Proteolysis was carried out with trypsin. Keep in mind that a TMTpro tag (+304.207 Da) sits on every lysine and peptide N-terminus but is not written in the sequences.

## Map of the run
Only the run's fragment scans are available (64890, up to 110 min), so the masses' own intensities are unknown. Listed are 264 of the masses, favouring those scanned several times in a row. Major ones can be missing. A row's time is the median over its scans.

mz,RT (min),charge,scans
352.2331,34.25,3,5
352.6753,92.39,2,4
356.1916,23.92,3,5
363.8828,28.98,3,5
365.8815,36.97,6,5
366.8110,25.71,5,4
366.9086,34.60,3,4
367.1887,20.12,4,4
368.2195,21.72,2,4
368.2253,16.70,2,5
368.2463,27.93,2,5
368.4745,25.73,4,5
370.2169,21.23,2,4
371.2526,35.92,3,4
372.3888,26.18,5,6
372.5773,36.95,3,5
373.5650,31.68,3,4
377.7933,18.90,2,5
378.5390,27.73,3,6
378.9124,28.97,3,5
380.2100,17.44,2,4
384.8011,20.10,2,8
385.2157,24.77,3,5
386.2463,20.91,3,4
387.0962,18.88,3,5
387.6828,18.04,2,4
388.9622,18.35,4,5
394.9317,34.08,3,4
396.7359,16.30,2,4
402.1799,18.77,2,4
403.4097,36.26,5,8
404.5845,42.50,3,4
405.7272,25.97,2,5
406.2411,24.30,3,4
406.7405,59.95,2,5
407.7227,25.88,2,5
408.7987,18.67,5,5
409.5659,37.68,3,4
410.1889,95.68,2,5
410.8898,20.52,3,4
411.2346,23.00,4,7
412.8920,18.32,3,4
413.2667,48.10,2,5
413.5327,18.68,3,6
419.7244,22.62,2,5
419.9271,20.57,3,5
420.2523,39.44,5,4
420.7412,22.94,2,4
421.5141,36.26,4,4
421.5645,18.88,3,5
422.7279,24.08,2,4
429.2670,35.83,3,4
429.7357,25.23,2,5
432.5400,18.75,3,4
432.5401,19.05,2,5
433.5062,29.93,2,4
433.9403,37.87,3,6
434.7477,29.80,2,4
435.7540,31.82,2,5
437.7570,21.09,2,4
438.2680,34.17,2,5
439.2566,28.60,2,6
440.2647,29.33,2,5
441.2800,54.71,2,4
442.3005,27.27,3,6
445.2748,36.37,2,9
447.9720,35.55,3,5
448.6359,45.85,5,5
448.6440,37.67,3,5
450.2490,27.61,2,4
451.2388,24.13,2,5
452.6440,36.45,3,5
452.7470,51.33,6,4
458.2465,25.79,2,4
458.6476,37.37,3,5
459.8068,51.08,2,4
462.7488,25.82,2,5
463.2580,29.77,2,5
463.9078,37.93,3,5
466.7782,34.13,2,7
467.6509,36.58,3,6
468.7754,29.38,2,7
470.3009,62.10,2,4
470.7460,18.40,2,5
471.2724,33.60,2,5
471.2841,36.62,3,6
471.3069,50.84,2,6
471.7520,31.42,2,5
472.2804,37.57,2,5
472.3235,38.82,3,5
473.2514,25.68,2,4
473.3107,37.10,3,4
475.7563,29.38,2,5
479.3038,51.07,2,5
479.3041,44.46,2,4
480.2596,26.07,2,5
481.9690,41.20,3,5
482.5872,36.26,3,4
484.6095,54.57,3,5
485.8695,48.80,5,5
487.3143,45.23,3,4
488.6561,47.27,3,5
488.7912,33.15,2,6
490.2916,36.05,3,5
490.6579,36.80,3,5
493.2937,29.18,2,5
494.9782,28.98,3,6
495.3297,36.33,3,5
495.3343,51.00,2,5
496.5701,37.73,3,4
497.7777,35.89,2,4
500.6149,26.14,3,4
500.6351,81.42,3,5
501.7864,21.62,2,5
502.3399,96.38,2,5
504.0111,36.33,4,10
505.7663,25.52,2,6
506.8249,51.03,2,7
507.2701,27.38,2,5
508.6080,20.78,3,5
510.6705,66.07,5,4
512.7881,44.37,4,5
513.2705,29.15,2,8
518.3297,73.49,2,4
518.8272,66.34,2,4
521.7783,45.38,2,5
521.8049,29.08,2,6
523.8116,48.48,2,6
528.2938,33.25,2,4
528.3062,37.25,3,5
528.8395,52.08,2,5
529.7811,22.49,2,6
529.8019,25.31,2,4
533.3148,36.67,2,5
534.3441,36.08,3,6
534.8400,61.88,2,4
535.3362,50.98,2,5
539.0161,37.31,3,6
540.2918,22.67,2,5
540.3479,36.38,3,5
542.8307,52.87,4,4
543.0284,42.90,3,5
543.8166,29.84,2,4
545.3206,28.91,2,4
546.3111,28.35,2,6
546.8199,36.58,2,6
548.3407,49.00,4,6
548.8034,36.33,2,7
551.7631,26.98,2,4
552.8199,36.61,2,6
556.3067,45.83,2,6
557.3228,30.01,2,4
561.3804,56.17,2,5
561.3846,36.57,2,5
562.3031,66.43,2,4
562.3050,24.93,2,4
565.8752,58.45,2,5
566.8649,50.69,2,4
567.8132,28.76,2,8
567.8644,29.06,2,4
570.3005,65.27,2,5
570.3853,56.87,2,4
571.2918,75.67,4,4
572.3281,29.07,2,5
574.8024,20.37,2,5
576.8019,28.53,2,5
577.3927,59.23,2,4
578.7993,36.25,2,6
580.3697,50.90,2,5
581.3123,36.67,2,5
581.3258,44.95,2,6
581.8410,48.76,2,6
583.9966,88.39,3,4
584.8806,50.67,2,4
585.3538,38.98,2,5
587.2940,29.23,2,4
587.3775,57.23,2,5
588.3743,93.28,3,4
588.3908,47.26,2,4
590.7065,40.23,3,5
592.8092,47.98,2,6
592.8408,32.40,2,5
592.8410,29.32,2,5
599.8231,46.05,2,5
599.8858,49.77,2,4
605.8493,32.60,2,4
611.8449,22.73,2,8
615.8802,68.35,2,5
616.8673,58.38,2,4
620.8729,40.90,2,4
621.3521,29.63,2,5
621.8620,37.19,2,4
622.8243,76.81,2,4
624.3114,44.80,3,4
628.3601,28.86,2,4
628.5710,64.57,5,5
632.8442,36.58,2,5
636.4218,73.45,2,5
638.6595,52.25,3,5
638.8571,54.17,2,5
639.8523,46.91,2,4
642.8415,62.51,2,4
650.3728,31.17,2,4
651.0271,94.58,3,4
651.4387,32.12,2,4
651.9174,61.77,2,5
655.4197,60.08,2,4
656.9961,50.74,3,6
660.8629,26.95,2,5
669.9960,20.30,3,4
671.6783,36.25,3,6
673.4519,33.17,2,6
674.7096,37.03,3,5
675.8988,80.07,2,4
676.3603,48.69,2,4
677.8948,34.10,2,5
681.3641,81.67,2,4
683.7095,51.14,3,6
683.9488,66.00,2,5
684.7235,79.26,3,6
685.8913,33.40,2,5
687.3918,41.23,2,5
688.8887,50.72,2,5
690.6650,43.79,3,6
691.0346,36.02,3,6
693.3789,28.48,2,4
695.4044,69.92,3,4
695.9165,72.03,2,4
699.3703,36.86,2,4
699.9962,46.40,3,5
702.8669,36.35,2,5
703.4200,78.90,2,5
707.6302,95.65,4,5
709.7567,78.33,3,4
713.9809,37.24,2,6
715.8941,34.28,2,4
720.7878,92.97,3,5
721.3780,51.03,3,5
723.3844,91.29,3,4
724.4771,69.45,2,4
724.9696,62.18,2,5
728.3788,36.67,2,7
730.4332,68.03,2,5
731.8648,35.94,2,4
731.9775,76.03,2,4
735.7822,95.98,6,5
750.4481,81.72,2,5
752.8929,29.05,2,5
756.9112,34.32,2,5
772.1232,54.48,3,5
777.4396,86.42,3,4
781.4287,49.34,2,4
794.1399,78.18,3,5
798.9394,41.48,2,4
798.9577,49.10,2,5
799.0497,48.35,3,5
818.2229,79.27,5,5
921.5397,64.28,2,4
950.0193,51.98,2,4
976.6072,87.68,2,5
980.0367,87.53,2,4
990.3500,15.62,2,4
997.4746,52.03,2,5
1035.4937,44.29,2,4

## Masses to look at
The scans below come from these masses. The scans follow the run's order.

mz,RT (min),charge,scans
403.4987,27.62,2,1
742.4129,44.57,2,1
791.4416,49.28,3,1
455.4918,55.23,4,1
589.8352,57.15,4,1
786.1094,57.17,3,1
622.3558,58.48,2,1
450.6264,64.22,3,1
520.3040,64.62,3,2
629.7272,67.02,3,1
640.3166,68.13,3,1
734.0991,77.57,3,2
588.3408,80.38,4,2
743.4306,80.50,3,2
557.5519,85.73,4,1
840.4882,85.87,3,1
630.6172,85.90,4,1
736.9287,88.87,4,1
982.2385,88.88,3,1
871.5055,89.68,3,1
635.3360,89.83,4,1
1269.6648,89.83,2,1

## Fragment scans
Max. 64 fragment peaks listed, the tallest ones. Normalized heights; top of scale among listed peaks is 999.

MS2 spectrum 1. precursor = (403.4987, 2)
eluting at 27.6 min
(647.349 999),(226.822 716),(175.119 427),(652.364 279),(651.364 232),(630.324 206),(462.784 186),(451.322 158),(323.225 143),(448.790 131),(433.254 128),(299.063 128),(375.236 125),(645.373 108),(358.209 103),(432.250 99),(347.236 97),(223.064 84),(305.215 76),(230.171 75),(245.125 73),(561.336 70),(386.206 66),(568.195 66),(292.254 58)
Fragment assignments: -
Peptide candidates: no peptide assigned

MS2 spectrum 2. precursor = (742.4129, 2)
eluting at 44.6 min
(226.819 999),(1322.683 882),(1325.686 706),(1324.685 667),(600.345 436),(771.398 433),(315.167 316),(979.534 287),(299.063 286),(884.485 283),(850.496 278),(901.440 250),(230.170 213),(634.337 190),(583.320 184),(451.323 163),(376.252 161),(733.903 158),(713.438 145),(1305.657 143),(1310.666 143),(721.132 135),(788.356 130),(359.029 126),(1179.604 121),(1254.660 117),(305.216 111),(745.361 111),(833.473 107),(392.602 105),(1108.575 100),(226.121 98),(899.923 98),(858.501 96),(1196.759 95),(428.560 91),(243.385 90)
Fragment assignments: 600.345 (y5), 713.438 (y6), 850.496 (y7), 979.534 (y8), 1108.575 (y9), 376.252 (b1), 634.337 (b3), 771.398 (b4), 884.485 (b5), 583.320 (y5-NH3), 833.473 (y7-NH3), 1179.604 (b8-NH3), 733.903 (p-NH3²⁺), 305.216 (cleaved tag)
Peptide candidates:
1. AEEHLPNTLR 99%

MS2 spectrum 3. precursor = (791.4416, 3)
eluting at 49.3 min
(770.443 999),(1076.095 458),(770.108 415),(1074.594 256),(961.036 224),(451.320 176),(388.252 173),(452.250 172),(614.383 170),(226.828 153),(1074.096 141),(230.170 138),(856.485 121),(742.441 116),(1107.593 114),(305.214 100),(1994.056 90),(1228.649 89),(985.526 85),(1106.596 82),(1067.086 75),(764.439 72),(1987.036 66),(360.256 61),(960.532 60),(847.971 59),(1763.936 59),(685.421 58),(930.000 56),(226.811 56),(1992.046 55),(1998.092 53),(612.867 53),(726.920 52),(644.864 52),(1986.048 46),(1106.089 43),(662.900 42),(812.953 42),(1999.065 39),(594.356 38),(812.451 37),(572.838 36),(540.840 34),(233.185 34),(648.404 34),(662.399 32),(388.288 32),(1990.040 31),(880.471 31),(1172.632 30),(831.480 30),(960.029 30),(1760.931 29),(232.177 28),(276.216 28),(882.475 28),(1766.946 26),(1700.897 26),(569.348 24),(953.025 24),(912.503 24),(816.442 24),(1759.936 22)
Fragment assignments: 451.320 (y1), 614.383 (y2), 685.421 (y3), 742.441 (y4), 856.485 (y5), 985.526 (y6), 1228.649 (y9), 912.503 (y11²⁺), 961.036 (y12²⁺), 452.250 (b1), 572.838 (b4²⁺), 644.864 (b6²⁺), 770.108 (p-CH4SO³⁺), 305.214 (cleaved tag), 770.443 (p-CH4SO³⁺ isotope)
Peptide candidates:
1. M(+15.99)PYKGSVENGAYK 99%

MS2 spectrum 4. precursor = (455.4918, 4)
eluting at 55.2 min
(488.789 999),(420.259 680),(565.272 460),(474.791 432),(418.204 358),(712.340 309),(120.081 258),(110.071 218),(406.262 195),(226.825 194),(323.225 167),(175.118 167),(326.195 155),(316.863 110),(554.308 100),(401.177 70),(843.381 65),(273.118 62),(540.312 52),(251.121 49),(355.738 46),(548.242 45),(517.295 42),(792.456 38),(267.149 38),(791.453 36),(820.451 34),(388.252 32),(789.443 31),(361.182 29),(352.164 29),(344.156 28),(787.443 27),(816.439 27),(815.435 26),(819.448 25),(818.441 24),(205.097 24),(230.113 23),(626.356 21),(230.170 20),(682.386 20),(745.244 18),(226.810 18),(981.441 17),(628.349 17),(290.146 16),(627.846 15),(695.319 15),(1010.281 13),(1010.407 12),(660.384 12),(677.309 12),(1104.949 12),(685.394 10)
Fragment assignments: -
Peptide candidates: unassigned

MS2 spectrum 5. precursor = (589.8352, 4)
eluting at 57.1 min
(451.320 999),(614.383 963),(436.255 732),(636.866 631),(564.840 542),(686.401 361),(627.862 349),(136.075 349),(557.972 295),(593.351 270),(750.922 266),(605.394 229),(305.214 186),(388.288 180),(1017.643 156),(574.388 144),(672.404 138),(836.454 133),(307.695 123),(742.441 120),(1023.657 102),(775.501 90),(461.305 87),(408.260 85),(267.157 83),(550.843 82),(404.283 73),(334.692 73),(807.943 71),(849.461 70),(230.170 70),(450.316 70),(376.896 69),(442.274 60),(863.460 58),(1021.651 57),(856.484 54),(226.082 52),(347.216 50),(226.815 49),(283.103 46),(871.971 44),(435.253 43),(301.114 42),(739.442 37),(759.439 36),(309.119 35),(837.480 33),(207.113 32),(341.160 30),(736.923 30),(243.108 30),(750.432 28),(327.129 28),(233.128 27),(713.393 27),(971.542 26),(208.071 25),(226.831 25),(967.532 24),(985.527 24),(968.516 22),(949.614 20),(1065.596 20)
Compared with scan 3, this peptide measures about 15.99 Da lighter. The peaks in common include that scan's y1, y2, y4, y5 and y6. Moved by the same mass, divided by the ion's charge: scan 3's b1 to 436.255, b4²⁺ to 564.840, b6²⁺ to 636.866.
Fragment assignments: 451.320 (y1), 614.383 (y2), 307.695 (y2²⁺), 742.441 (y4), 856.484 (y5), 985.527 (y6), 436.255 (b1), 564.840 (b4²⁺), 593.351 (b5²⁺), 636.866 (b6²⁺), 686.401 (b7²⁺), 750.922 (b8²⁺), 807.943 (b9²⁺), 836.454 (b10²⁺), 871.971 (b11²⁺), 627.862 (b6-H2O²⁺), 863.460 (b11-NH3²⁺), 408.260 (a1), 243.108 (int. NGA), 283.103 (int. ENG-H2O), 301.114 (int. ENG), 837.480 (int. PYKGS), 136.075 (imm Y), 305.214 (cleaved tag)
Peptide candidates:
1. MPYKGSVENGAYK 99%

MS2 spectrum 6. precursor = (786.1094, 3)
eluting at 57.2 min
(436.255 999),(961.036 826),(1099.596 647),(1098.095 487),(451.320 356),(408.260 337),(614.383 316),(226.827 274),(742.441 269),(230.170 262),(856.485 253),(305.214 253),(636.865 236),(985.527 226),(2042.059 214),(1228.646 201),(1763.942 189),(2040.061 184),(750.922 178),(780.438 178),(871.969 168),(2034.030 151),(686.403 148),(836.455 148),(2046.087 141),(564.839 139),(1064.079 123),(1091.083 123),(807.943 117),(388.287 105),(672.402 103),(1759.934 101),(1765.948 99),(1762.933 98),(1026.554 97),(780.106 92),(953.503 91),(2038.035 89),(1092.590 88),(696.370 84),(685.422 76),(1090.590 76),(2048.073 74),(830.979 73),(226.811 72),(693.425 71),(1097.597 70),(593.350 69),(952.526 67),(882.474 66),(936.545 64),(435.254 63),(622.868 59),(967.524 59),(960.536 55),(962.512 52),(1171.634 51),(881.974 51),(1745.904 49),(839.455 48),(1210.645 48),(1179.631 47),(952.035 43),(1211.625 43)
The same neutral mass as scan 5, in a different charge state and at about the same time. Shared peaks include that scan's b9²⁺, b10²⁺, b11²⁺, y1, y2, y4, y5 and y6.
Fragment assignments: 451.320 (y1), 614.383 (y2), 685.422 (y3), 742.441 (y4), 856.485 (y5), 985.527 (y6), 1171.634 (y8), 1228.646 (y9), 830.979 (y10²⁺), 961.036 (y12²⁺), 436.255 (b1), 696.370 (b3), 564.839 (b4²⁺), 593.350 (b5²⁺), 636.865 (b6²⁺), 686.403 (b7²⁺), 750.922 (b8²⁺), 807.943 (b9²⁺), 836.455 (b10²⁺), 871.969 (b11²⁺), 953.503 (b12²⁺), 839.455 (y5-NH3), 967.524 (y6-H2O), 1210.645 (y9-H2O), 1211.625 (y9-NH3), 952.035 (y12-H2O²⁺), 952.526 (y12-NH3²⁺), 408.260 (a1), 780.106 (p-H2O³⁺), 780.438 (p-NH3³⁺), 693.425 (int. PYK), 936.545 (int. PYKGSV), 305.214 (cleaved tag)
Peptide candidates:
1. MPYKGSVENGAYK 99%

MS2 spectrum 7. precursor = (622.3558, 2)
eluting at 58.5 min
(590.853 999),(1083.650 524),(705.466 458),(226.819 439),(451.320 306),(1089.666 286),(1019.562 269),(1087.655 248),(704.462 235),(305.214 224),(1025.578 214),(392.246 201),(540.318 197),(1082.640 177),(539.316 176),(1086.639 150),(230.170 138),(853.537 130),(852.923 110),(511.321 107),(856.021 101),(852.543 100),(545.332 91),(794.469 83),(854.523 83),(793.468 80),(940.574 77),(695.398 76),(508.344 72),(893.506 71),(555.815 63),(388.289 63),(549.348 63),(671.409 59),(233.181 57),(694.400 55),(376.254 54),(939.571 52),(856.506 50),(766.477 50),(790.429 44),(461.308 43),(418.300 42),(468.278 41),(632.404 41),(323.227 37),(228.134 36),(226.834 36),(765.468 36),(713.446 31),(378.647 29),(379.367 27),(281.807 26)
Fragment assignments: -
Peptide candidates: none found

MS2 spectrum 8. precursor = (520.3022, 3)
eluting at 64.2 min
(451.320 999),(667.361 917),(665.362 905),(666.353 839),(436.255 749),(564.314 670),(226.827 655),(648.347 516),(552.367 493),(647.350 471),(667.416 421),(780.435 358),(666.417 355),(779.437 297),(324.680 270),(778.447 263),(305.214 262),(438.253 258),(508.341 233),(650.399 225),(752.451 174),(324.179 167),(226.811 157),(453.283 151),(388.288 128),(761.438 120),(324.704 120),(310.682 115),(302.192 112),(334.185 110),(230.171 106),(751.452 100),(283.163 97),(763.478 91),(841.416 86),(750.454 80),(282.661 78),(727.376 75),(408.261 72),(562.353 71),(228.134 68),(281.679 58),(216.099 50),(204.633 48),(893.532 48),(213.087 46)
Fragment assignments: 451.320 (y1), 508.341 (y2), 436.255 (b1), 564.314 (b2), 727.376 (b3), 841.416 (b4), 408.261 (a1), 305.214 (cleaved tag)
Peptide candidates:
1. MQYNPLGK 99%

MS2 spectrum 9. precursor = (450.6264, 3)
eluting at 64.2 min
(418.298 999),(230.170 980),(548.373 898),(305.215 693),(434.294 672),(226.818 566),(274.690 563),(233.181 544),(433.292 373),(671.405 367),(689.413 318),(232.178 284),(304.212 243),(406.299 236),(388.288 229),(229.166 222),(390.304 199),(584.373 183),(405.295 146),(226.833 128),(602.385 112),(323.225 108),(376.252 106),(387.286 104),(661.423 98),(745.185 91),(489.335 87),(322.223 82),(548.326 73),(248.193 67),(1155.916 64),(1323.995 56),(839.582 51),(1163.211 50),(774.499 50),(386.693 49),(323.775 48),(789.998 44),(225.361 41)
Fragment assignments: 548.373 (y2), 274.690 (y2²⁺), 418.298 (b1), 602.385 (b3), 689.413 (b4), 434.294 (y1-NH3), 584.373 (b3-H2O), 671.405 (b4-H2O), 390.304 (a1), 661.423 (a4), 305.215 (cleaved tag)
Peptide candidates:
1. LPSSLPK 90%

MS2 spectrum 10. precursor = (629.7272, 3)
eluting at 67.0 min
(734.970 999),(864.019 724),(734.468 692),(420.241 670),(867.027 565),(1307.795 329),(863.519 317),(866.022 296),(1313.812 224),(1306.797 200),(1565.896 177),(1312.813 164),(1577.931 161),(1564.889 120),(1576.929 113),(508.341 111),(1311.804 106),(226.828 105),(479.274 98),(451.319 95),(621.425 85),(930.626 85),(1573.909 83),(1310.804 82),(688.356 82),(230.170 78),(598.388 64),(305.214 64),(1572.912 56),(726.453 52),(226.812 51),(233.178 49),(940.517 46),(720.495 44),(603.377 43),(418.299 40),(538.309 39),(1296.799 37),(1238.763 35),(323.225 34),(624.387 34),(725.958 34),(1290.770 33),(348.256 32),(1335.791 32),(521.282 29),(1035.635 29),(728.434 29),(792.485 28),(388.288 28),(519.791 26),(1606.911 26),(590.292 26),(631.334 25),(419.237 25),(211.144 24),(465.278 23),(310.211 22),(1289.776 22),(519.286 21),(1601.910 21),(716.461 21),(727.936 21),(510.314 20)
Fragment assignments: 451.319 (y1), 508.341 (y2), 621.425 (y3), 720.495 (y4), 930.626 (y6), 734.468 (y11²⁺), 420.241 (b1), 631.334 (b3), 688.356 (b4), 479.274 (b6²⁺), 725.958 (y11-NH3²⁺), 940.517 (b6-NH3), 519.286 (b7-NH3²⁺), 310.211 (int. PLV), 538.309 (int. PNGIR), 305.214 (cleaved tag), 519.791 (b7-NH3²⁺ isotope), 734.970 (y11²⁺ isotope)
Peptide candidates:
1. DPNGIRPLVLGK 99%

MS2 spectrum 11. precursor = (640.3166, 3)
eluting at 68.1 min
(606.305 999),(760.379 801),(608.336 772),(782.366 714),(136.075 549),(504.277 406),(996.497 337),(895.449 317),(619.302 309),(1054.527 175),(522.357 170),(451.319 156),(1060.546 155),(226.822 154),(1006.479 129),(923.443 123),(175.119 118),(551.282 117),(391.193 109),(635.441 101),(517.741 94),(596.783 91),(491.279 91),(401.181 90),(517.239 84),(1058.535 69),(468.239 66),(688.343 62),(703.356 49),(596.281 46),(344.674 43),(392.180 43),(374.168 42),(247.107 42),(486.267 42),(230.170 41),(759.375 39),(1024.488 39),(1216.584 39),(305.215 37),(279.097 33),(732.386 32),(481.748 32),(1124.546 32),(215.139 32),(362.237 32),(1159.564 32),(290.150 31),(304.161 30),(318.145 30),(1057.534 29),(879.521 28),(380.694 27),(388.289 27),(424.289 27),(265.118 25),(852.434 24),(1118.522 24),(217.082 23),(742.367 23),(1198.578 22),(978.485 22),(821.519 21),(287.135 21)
Fragment assignments: 175.119 (y1), 304.161 (y2), 391.193 (y3), 504.277 (y4), 619.302 (y5), 782.366 (y6), 895.449 (y7), 996.497 (y8), 1159.564 (y9), 1216.584 (y10), 362.237 (b1), 491.279 (b2), 606.305 (b3), 703.356 (b4), 760.379 (b5), 923.443 (b6), 1024.488 (b7), 287.135 (y2-NH3), 374.168 (y3-NH3), 486.267 (y4-H2O), 978.485 (y8-H2O), 1198.578 (y10-H2O), 742.367 (b5-H2O), 1006.479 (b7-H2O), 732.386 (a5), 215.139 (int. TL), 217.082 (int. SE), 247.107 (int. YT-H2O), 265.118 (int. YT), 279.097 (int. YD), 318.145 (int. PGY), 392.180 (int. LYD), 136.075 (imm Y), 305.215 (cleaved tag)
Peptide candidates:
1. GEDPGYTLYDLSER 99%

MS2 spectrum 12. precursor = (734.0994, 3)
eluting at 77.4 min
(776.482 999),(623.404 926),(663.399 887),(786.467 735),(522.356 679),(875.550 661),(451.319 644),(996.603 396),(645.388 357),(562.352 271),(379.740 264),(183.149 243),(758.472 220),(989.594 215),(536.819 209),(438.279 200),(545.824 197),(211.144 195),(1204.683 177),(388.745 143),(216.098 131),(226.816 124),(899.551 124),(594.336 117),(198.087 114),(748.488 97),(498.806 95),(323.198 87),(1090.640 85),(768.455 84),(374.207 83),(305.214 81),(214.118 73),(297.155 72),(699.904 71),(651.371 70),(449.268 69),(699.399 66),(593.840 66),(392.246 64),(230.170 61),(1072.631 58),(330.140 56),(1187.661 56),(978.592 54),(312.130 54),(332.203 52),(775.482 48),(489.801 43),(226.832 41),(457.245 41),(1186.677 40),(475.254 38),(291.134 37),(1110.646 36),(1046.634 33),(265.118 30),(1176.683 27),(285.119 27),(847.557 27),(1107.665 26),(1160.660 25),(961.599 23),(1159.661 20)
Fragment assignments: 451.319 (y1), 522.356 (y2), 623.404 (y3), 786.467 (y4), 899.551 (y5), 996.603 (y6), 498.806 (y6²⁺), 1110.646 (y7), 392.246 (b1), 449.268 (b2), 562.352 (b3), 663.399 (b4), 776.482 (b5), 875.550 (b6), 989.594 (b7), 1090.640 (b8), 1204.683 (b9), 768.455 (y4-H2O), 978.592 (y6-H2O), 489.801 (y6-H2O²⁺), 645.388 (b4-H2O), 758.472 (b5-H2O), 1072.631 (b8-H2O), 1186.677 (b9-H2O), 1187.661 (b9-NH3), 748.488 (a5), 847.557 (a6), 961.599 (a7), 1176.683 (a9), 183.149 (int. PL-CO), 198.087 (int. NT-H2O), 211.144 (int. PL), 214.118 (int. VN), 216.098 (int. NT), 265.118 (int. YT), 312.130 (int. NTN-H2O), 330.140 (int. NTN), 374.207 (int. PLY), 475.254 (int. PLYT), 305.214 (cleaved tag)
Peptide candidates:
1. SGLTIVNTNPLYTAK 99%

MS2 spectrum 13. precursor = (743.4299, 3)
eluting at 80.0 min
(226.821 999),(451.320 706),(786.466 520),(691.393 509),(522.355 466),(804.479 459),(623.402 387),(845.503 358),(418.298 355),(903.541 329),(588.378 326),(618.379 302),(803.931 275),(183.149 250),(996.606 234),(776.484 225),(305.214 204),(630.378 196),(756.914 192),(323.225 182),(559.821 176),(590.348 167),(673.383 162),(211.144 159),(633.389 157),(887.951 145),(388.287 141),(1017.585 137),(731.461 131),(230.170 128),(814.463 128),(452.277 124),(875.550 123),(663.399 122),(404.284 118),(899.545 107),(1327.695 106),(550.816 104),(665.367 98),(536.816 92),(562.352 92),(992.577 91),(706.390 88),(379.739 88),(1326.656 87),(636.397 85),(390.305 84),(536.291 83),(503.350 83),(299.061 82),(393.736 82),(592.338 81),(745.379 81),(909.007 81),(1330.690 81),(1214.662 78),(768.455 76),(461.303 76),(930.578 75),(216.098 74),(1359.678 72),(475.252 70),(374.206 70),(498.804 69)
Relative to scan 12, this peptide measures about 27.99 Da heavier. The peaks in common include that scan's y1, y2, y3, y4, y5, y6 and y6²⁺. Moved by the same mass: scan 12's b3 to 590.348, b4 to 691.393, b5 to 804.479, b6 to 903.541, b7 to 1017.585.
Fragment assignments: 451.320 (y1), 522.355 (y2), 623.402 (y3), 786.466 (y4), 393.736 (y4²⁺), 899.545 (y5), 996.606 (y6), 498.804 (y6²⁺), 590.348 (b3), 691.393 (b4), 804.479 (b5), 903.541 (b6), 1017.585 (b7), 768.455 (y4-H2O), 673.383 (b4-H2O), 1214.662 (b9-H2O), 562.352 (a3), 663.399 (a4), 776.484 (a5), 875.550 (a6), 374.206 (int. PLY), 475.252 (int. PLYT), 305.214 (cleaved tag)
Peptide candidates:
1. S(+27.99)GLTIVNTNPLYTAK 65%
2. SGLT(+27.99)IVNTNPLYTAK 20%
3. something unlisted 15%
Same sequence; the site is what is uncertain.

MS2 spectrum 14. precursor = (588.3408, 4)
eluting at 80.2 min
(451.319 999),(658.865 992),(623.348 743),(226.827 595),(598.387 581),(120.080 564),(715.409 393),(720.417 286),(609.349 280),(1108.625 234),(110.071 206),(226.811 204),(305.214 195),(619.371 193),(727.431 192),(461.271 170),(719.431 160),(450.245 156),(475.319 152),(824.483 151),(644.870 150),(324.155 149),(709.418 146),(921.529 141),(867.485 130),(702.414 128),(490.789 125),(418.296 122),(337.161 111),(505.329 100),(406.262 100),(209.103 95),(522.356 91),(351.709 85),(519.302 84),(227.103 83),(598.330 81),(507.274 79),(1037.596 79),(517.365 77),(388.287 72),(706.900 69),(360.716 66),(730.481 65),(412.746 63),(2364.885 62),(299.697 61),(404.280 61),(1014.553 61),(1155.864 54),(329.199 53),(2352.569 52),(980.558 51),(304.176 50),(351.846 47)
Fragment assignments: 451.319 (y1), 598.387 (y2), 299.697 (y2²⁺), 727.431 (y3), 824.483 (y4), 412.746 (y4²⁺), 921.529 (y5), 461.271 (y5²⁺), 406.262 (b1), 505.329 (b2), 619.371 (b3), 720.417 (b4), 867.485 (b5), 1037.596 (b7), 1108.625 (b8), 623.348 (b9²⁺), 658.865 (b10²⁺), 715.409 (b11²⁺), 709.418 (y3-H2O), 702.414 (b4-H2O), 706.900 (b11-NH3²⁺), 209.103 (int. AH), 227.103 (int. PE), 324.155 (int. PPE), 337.161 (int. GAHA), 110.071 (imm H), 120.080 (imm F), 305.214 (cleaved tag)
Peptide candidates:
1. TVNTFLGAHALPPEFK 99%

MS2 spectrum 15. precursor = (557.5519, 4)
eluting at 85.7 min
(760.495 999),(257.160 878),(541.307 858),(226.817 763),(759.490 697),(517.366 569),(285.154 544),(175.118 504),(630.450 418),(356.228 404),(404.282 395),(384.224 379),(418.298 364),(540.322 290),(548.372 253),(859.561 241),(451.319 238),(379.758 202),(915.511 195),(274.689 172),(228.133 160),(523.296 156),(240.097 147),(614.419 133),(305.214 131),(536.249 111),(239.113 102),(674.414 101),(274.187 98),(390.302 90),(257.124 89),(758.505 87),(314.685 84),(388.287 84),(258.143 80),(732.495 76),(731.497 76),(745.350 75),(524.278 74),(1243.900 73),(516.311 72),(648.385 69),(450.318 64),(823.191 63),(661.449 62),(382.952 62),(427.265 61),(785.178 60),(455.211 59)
Fragment assignments: 451.319 (y1), 548.372 (y2), 274.689 (y2²⁺), 661.449 (y3), 758.505 (y4), 379.758 (y4²⁺), 859.561 (y5), 305.214 (cleaved tag)
Peptide candidates:
1. ADEDSSATRMTPIPK 80%
2. something unlisted 20%

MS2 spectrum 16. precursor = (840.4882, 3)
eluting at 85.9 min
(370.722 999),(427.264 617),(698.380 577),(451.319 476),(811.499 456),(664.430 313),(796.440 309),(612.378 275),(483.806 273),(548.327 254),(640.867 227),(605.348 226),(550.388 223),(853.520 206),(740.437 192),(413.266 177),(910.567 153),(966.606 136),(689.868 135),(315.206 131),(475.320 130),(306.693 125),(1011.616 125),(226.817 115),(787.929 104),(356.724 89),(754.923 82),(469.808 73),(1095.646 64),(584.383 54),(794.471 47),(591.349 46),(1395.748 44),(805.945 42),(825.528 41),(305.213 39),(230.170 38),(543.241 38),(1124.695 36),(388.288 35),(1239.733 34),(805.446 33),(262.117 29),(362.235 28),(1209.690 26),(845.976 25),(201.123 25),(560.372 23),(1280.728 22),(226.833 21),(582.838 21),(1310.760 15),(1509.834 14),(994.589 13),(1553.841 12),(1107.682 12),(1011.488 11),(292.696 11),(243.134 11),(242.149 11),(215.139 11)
Fragment assignments: 451.319 (y1), 550.388 (y2), 664.430 (y3), 811.499 (y4), 910.567 (y5), 1011.616 (y6), 1124.695 (y7), 1239.733 (y8), 1310.760 (y9), 1553.841 (y11), 362.235 (b1), 475.320 (b2), 612.378 (b3), 306.693 (b3²⁺), 740.437 (b4), 370.722 (b4²⁺), 853.520 (b5), 427.264 (b5²⁺), 966.606 (b6), 483.806 (b6²⁺), 1095.646 (b7), 548.327 (b7²⁺), 1209.690 (b8), 605.348 (b8²⁺), 1280.728 (b9), 640.867 (b9²⁺), 1395.748 (b10), 698.380 (b10²⁺), 754.923 (b11²⁺), 805.446 (b12²⁺), 794.471 (y4-NH3), 994.589 (y6-NH3), 1107.682 (y7-NH3), 689.868 (b10-NH3²⁺), 796.440 (b12-H2O²⁺), 845.976 (b13-H2O²⁺), 584.383 (a3), 825.528 (a5), 201.123 (int. TV), 215.139 (int. LT), 242.149 (int. QI), 243.134 (int. IE), 262.117 (int. FN), 305.213 (cleaved tag), 805.945 (b12²⁺ isotope)
Peptide candidates:
1. GLHQIIENADLTVFNVK 99%

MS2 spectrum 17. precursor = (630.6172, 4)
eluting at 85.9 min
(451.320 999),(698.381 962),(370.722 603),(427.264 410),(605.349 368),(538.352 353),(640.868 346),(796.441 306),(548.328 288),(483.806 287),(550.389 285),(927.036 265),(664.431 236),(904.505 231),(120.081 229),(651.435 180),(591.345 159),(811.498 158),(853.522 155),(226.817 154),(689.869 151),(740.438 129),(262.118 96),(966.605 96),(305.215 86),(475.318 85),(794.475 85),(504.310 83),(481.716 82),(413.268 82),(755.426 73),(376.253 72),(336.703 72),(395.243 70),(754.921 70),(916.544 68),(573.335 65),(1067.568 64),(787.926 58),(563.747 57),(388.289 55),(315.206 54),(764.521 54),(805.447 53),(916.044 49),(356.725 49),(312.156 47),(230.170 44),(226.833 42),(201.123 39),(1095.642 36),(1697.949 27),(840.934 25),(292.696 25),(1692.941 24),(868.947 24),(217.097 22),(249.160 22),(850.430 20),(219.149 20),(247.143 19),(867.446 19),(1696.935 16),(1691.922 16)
The same neutral mass as scan 16, at another charge and at about the same time. Shared peaks include that scan's b9²⁺, b10²⁺, b11²⁺, b12²⁺, y1, y2, y3 and y4.
Fragment assignments: 451.320 (y1), 550.389 (y2), 664.431 (y3), 811.498 (y4), 475.318 (b2), 740.438 (b4), 370.722 (b4²⁺), 853.522 (b5), 427.264 (b5²⁺), 966.605 (b6), 483.806 (b6²⁺), 1095.642 (b7), 548.328 (b7²⁺), 605.349 (b8²⁺), 640.868 (b9²⁺), 698.381 (b10²⁺), 754.921 (b11²⁺), 805.447 (b12²⁺), 794.475 (y4-NH3), 689.869 (b10-NH3²⁺), 796.441 (b12-H2O²⁺), 1691.922 (b13-NH3), 201.123 (int. TV), 219.149 (int. VF-CO), 247.143 (int. VF), 262.118 (int. FN), 120.081 (imm F), 305.215 (cleaved tag), 755.426 (b11²⁺ isotope)
Peptide candidates:
1. GLHQIIENADLTVFNVK 99%

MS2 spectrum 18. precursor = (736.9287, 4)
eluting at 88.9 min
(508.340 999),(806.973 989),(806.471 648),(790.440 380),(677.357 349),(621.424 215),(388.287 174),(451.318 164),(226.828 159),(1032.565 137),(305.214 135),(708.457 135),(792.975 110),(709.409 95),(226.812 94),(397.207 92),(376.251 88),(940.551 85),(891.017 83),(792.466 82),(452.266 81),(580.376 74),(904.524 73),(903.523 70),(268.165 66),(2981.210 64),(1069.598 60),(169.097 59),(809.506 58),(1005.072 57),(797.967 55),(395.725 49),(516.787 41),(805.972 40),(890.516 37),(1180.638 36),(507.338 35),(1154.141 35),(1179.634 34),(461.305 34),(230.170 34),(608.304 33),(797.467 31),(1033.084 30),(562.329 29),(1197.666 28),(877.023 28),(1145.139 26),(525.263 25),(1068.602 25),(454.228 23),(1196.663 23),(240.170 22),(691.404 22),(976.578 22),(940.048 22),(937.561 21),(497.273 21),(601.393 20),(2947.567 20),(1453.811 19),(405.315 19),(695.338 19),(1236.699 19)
Fragment assignments: 451.318 (y1), 508.340 (y2), 621.424 (y3), 708.457 (y4), 809.506 (y5), 937.561 (y7), 1236.699 (y10), 376.251 (b1), 562.329 (b2), 677.357 (b3), 790.440 (b4), 903.523 (b5), 1032.565 (b6), 1179.634 (b7), 806.471 (b8²⁺), 890.516 (b10²⁺), 940.048 (b11²⁺), 1033.084 (b13²⁺), 1068.602 (b14²⁺), 797.467 (b8-H2O²⁺), 169.097 (int. PA), 268.165 (int. PAV), 397.207 (int. PAVE), 454.228 (int. PAVEG), 525.263 (int. PAVEGA), 580.376 (int. FK), 601.393 (int. KPA), 305.214 (cleaved tag), 797.967 (b8-H2O²⁺ isotope), 806.973 (b8²⁺ isotope), 904.524 (b5 isotope), 1180.638 (b7 isotope)
Peptide candidates:
1. AWDLLEFKPAVEGATSLGK 99%

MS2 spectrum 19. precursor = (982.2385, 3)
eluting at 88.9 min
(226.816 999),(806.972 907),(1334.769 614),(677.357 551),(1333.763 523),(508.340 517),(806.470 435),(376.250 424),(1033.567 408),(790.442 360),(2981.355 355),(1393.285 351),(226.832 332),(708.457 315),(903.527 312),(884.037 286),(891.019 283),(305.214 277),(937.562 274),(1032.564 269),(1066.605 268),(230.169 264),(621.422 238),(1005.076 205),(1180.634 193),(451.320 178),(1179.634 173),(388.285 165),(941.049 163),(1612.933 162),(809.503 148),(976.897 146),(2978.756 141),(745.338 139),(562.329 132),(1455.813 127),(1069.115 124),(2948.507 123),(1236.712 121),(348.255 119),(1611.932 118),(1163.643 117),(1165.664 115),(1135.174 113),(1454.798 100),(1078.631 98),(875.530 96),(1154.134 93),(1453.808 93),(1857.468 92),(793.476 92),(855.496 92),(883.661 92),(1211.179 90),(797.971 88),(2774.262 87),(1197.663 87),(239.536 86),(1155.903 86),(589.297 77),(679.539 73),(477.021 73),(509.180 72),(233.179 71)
The same neutral mass as scan 18, at another charge and at about the same time. Recurring here: that scan's b8²⁺, y1, y2, y3, y4, y5, y7 and y10.
Fragment assignments: 451.320 (y1), 508.340 (y2), 621.422 (y3), 708.457 (y4), 809.503 (y5), 937.562 (y7), 1066.605 (y8), 1165.664 (y9), 1236.712 (y10), 1333.763 (y11), 376.250 (b1), 562.329 (b2), 677.357 (b3), 790.442 (b4), 903.527 (b5), 1032.564 (b6), 1179.634 (b7), 1611.932 (b8), 806.470 (b8²⁺), 1154.134 (b16-NH3²⁺), 348.255 (a1), 875.530 (a5), 305.214 (cleaved tag), 1180.634 (b7 isotope), 1334.769 (y11 isotope), 1612.933 (b8 isotope)
Peptide candidates:
1. AWDLLEFKPAVEGATSLGK 99%

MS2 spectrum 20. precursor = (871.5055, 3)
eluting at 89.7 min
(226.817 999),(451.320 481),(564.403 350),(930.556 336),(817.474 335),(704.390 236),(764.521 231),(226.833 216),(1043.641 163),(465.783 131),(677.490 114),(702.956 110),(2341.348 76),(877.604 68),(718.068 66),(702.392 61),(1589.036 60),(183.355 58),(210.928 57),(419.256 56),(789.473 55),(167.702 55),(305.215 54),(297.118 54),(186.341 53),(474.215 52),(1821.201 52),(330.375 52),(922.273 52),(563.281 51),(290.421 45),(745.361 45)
Fragment assignments: 451.320 (y1), 564.403 (y2), 677.490 (y3), 764.521 (y4), 877.604 (y5), 419.256 (b1), 704.390 (b4), 817.474 (b5), 930.556 (b6), 1043.641 (b7), 305.215 (cleaved tag)
Peptide candidates:
1. NGLDLILSGDTGSSTISLLK 99%

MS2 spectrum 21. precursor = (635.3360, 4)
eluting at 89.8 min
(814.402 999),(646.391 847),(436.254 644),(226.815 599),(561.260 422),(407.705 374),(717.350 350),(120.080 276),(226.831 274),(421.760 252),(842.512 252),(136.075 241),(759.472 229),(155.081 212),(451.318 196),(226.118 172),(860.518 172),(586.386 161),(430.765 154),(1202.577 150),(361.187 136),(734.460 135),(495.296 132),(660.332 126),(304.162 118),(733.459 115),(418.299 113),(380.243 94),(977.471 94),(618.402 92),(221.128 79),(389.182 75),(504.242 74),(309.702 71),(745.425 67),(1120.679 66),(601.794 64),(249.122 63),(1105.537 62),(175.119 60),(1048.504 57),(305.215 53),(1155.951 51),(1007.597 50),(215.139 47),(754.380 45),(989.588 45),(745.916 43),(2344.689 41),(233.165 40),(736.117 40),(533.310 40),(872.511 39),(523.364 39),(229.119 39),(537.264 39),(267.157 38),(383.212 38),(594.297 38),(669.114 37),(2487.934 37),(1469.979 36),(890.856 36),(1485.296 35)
Fragment assignments: 175.119 (y1), 304.162 (y2), 504.242 (y4), 561.260 (y5), 660.332 (y6), 717.350 (y7), 814.402 (y8), 407.705 (y8²⁺), 977.471 (y9), 1048.504 (y10), 1105.537 (y11), 1202.577 (y12), 601.794 (y12²⁺), 436.254 (b1), 533.310 (b2), 646.391 (b3), 759.472 (b4), 860.518 (b5), 1007.597 (b6), 1120.679 (b7), 842.512 (b5-H2O), 989.588 (b6-H2O), 618.402 (a3), 155.081 (int. PG), 215.139 (int. IT), 221.128 (int. TF-CO), 226.118 (int. PGA), 229.119 (int. ID), 249.122 (int. TF), 389.182 (int. PGAY), 120.080 (imm F), 136.075 (imm Y), 305.215 (cleaved tag)
Peptide candidates:
1. MPIITFIDTPGAYPGVGAEER 99%

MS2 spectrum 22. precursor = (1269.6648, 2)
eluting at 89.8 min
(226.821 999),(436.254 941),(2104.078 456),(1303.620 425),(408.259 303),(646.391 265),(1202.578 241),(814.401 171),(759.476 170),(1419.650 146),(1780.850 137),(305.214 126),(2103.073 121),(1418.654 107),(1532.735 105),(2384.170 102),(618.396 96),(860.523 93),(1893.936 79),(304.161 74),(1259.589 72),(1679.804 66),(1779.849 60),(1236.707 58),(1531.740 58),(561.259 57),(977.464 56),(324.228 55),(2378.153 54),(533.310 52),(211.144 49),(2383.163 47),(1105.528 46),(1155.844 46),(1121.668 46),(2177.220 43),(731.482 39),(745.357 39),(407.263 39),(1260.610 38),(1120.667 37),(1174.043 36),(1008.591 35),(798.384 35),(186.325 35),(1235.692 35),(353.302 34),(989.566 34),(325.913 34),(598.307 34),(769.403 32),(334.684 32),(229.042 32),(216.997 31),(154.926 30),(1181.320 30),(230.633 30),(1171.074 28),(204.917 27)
The same neutral mass as scan 21, in a different charge state and at about the same time. Shared peaks include that scan's b5, b7, y2, y5, y8, y9, y11 and y12.
Fragment assignments: 304.161 (y2), 561.259 (y5), 814.401 (y8), 977.464 (y9), 1105.528 (y11), 1202.578 (y12), 1303.620 (y13), 1418.654 (y14), 1531.740 (y15), 1779.849 (y17), 2103.073 (y20), 436.254 (b1), 533.310 (b2), 646.391 (b3), 759.476 (b4), 860.523 (b5), 1120.667 (b7), 1235.692 (b8), 989.566 (b6-H2O), 408.259 (a1), 618.396 (a3), 731.482 (a4), 211.144 (int. PI), 324.228 (int. PII), 305.214 (cleaved tag), 1121.668 (b7 isotope), 1419.650 (y14 isotope), 1532.735 (y15 isotope)
Peptide candidates:
1. MPIITFIDTPGAYPGVGAEER 99%

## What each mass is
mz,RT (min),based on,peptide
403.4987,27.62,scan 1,unknown
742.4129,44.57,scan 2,AEEHLPNTLR
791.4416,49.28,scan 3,M(+15.99)PYKGSVENGAYK
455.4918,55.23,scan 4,unknown
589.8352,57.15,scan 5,MPYKGSVENGAYK
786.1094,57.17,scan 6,MPYKGSVENGAYK
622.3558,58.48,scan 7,unknown
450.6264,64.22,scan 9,LPSSLPK
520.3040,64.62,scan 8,MQYNPLGK
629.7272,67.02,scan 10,DPNGIRPLVLGK
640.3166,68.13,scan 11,GEDPGYTLYDLSER
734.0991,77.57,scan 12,SGLTIVNTNPLYTAK
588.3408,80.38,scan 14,TVNTFLGAHALPPEFK
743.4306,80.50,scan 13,S(+27.99)GLTIVNTNPLYTAK (site uncertain)
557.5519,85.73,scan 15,ADEDSSATRMTPIPK (uncertain)
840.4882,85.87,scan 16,GLHQIIENADLTVFNVK
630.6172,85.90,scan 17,GLHQIIENADLTVFNVK
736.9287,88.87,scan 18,AWDLLEFKPAVEGATSLGK
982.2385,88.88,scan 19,AWDLLEFKPAVEGATSLGK
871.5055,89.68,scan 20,NGLDLILSGDTGSSTISLLK
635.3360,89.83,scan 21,MPIITFIDTPGAYPGVGAEER
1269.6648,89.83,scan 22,MPIITFIDTPGAYPGVGAEER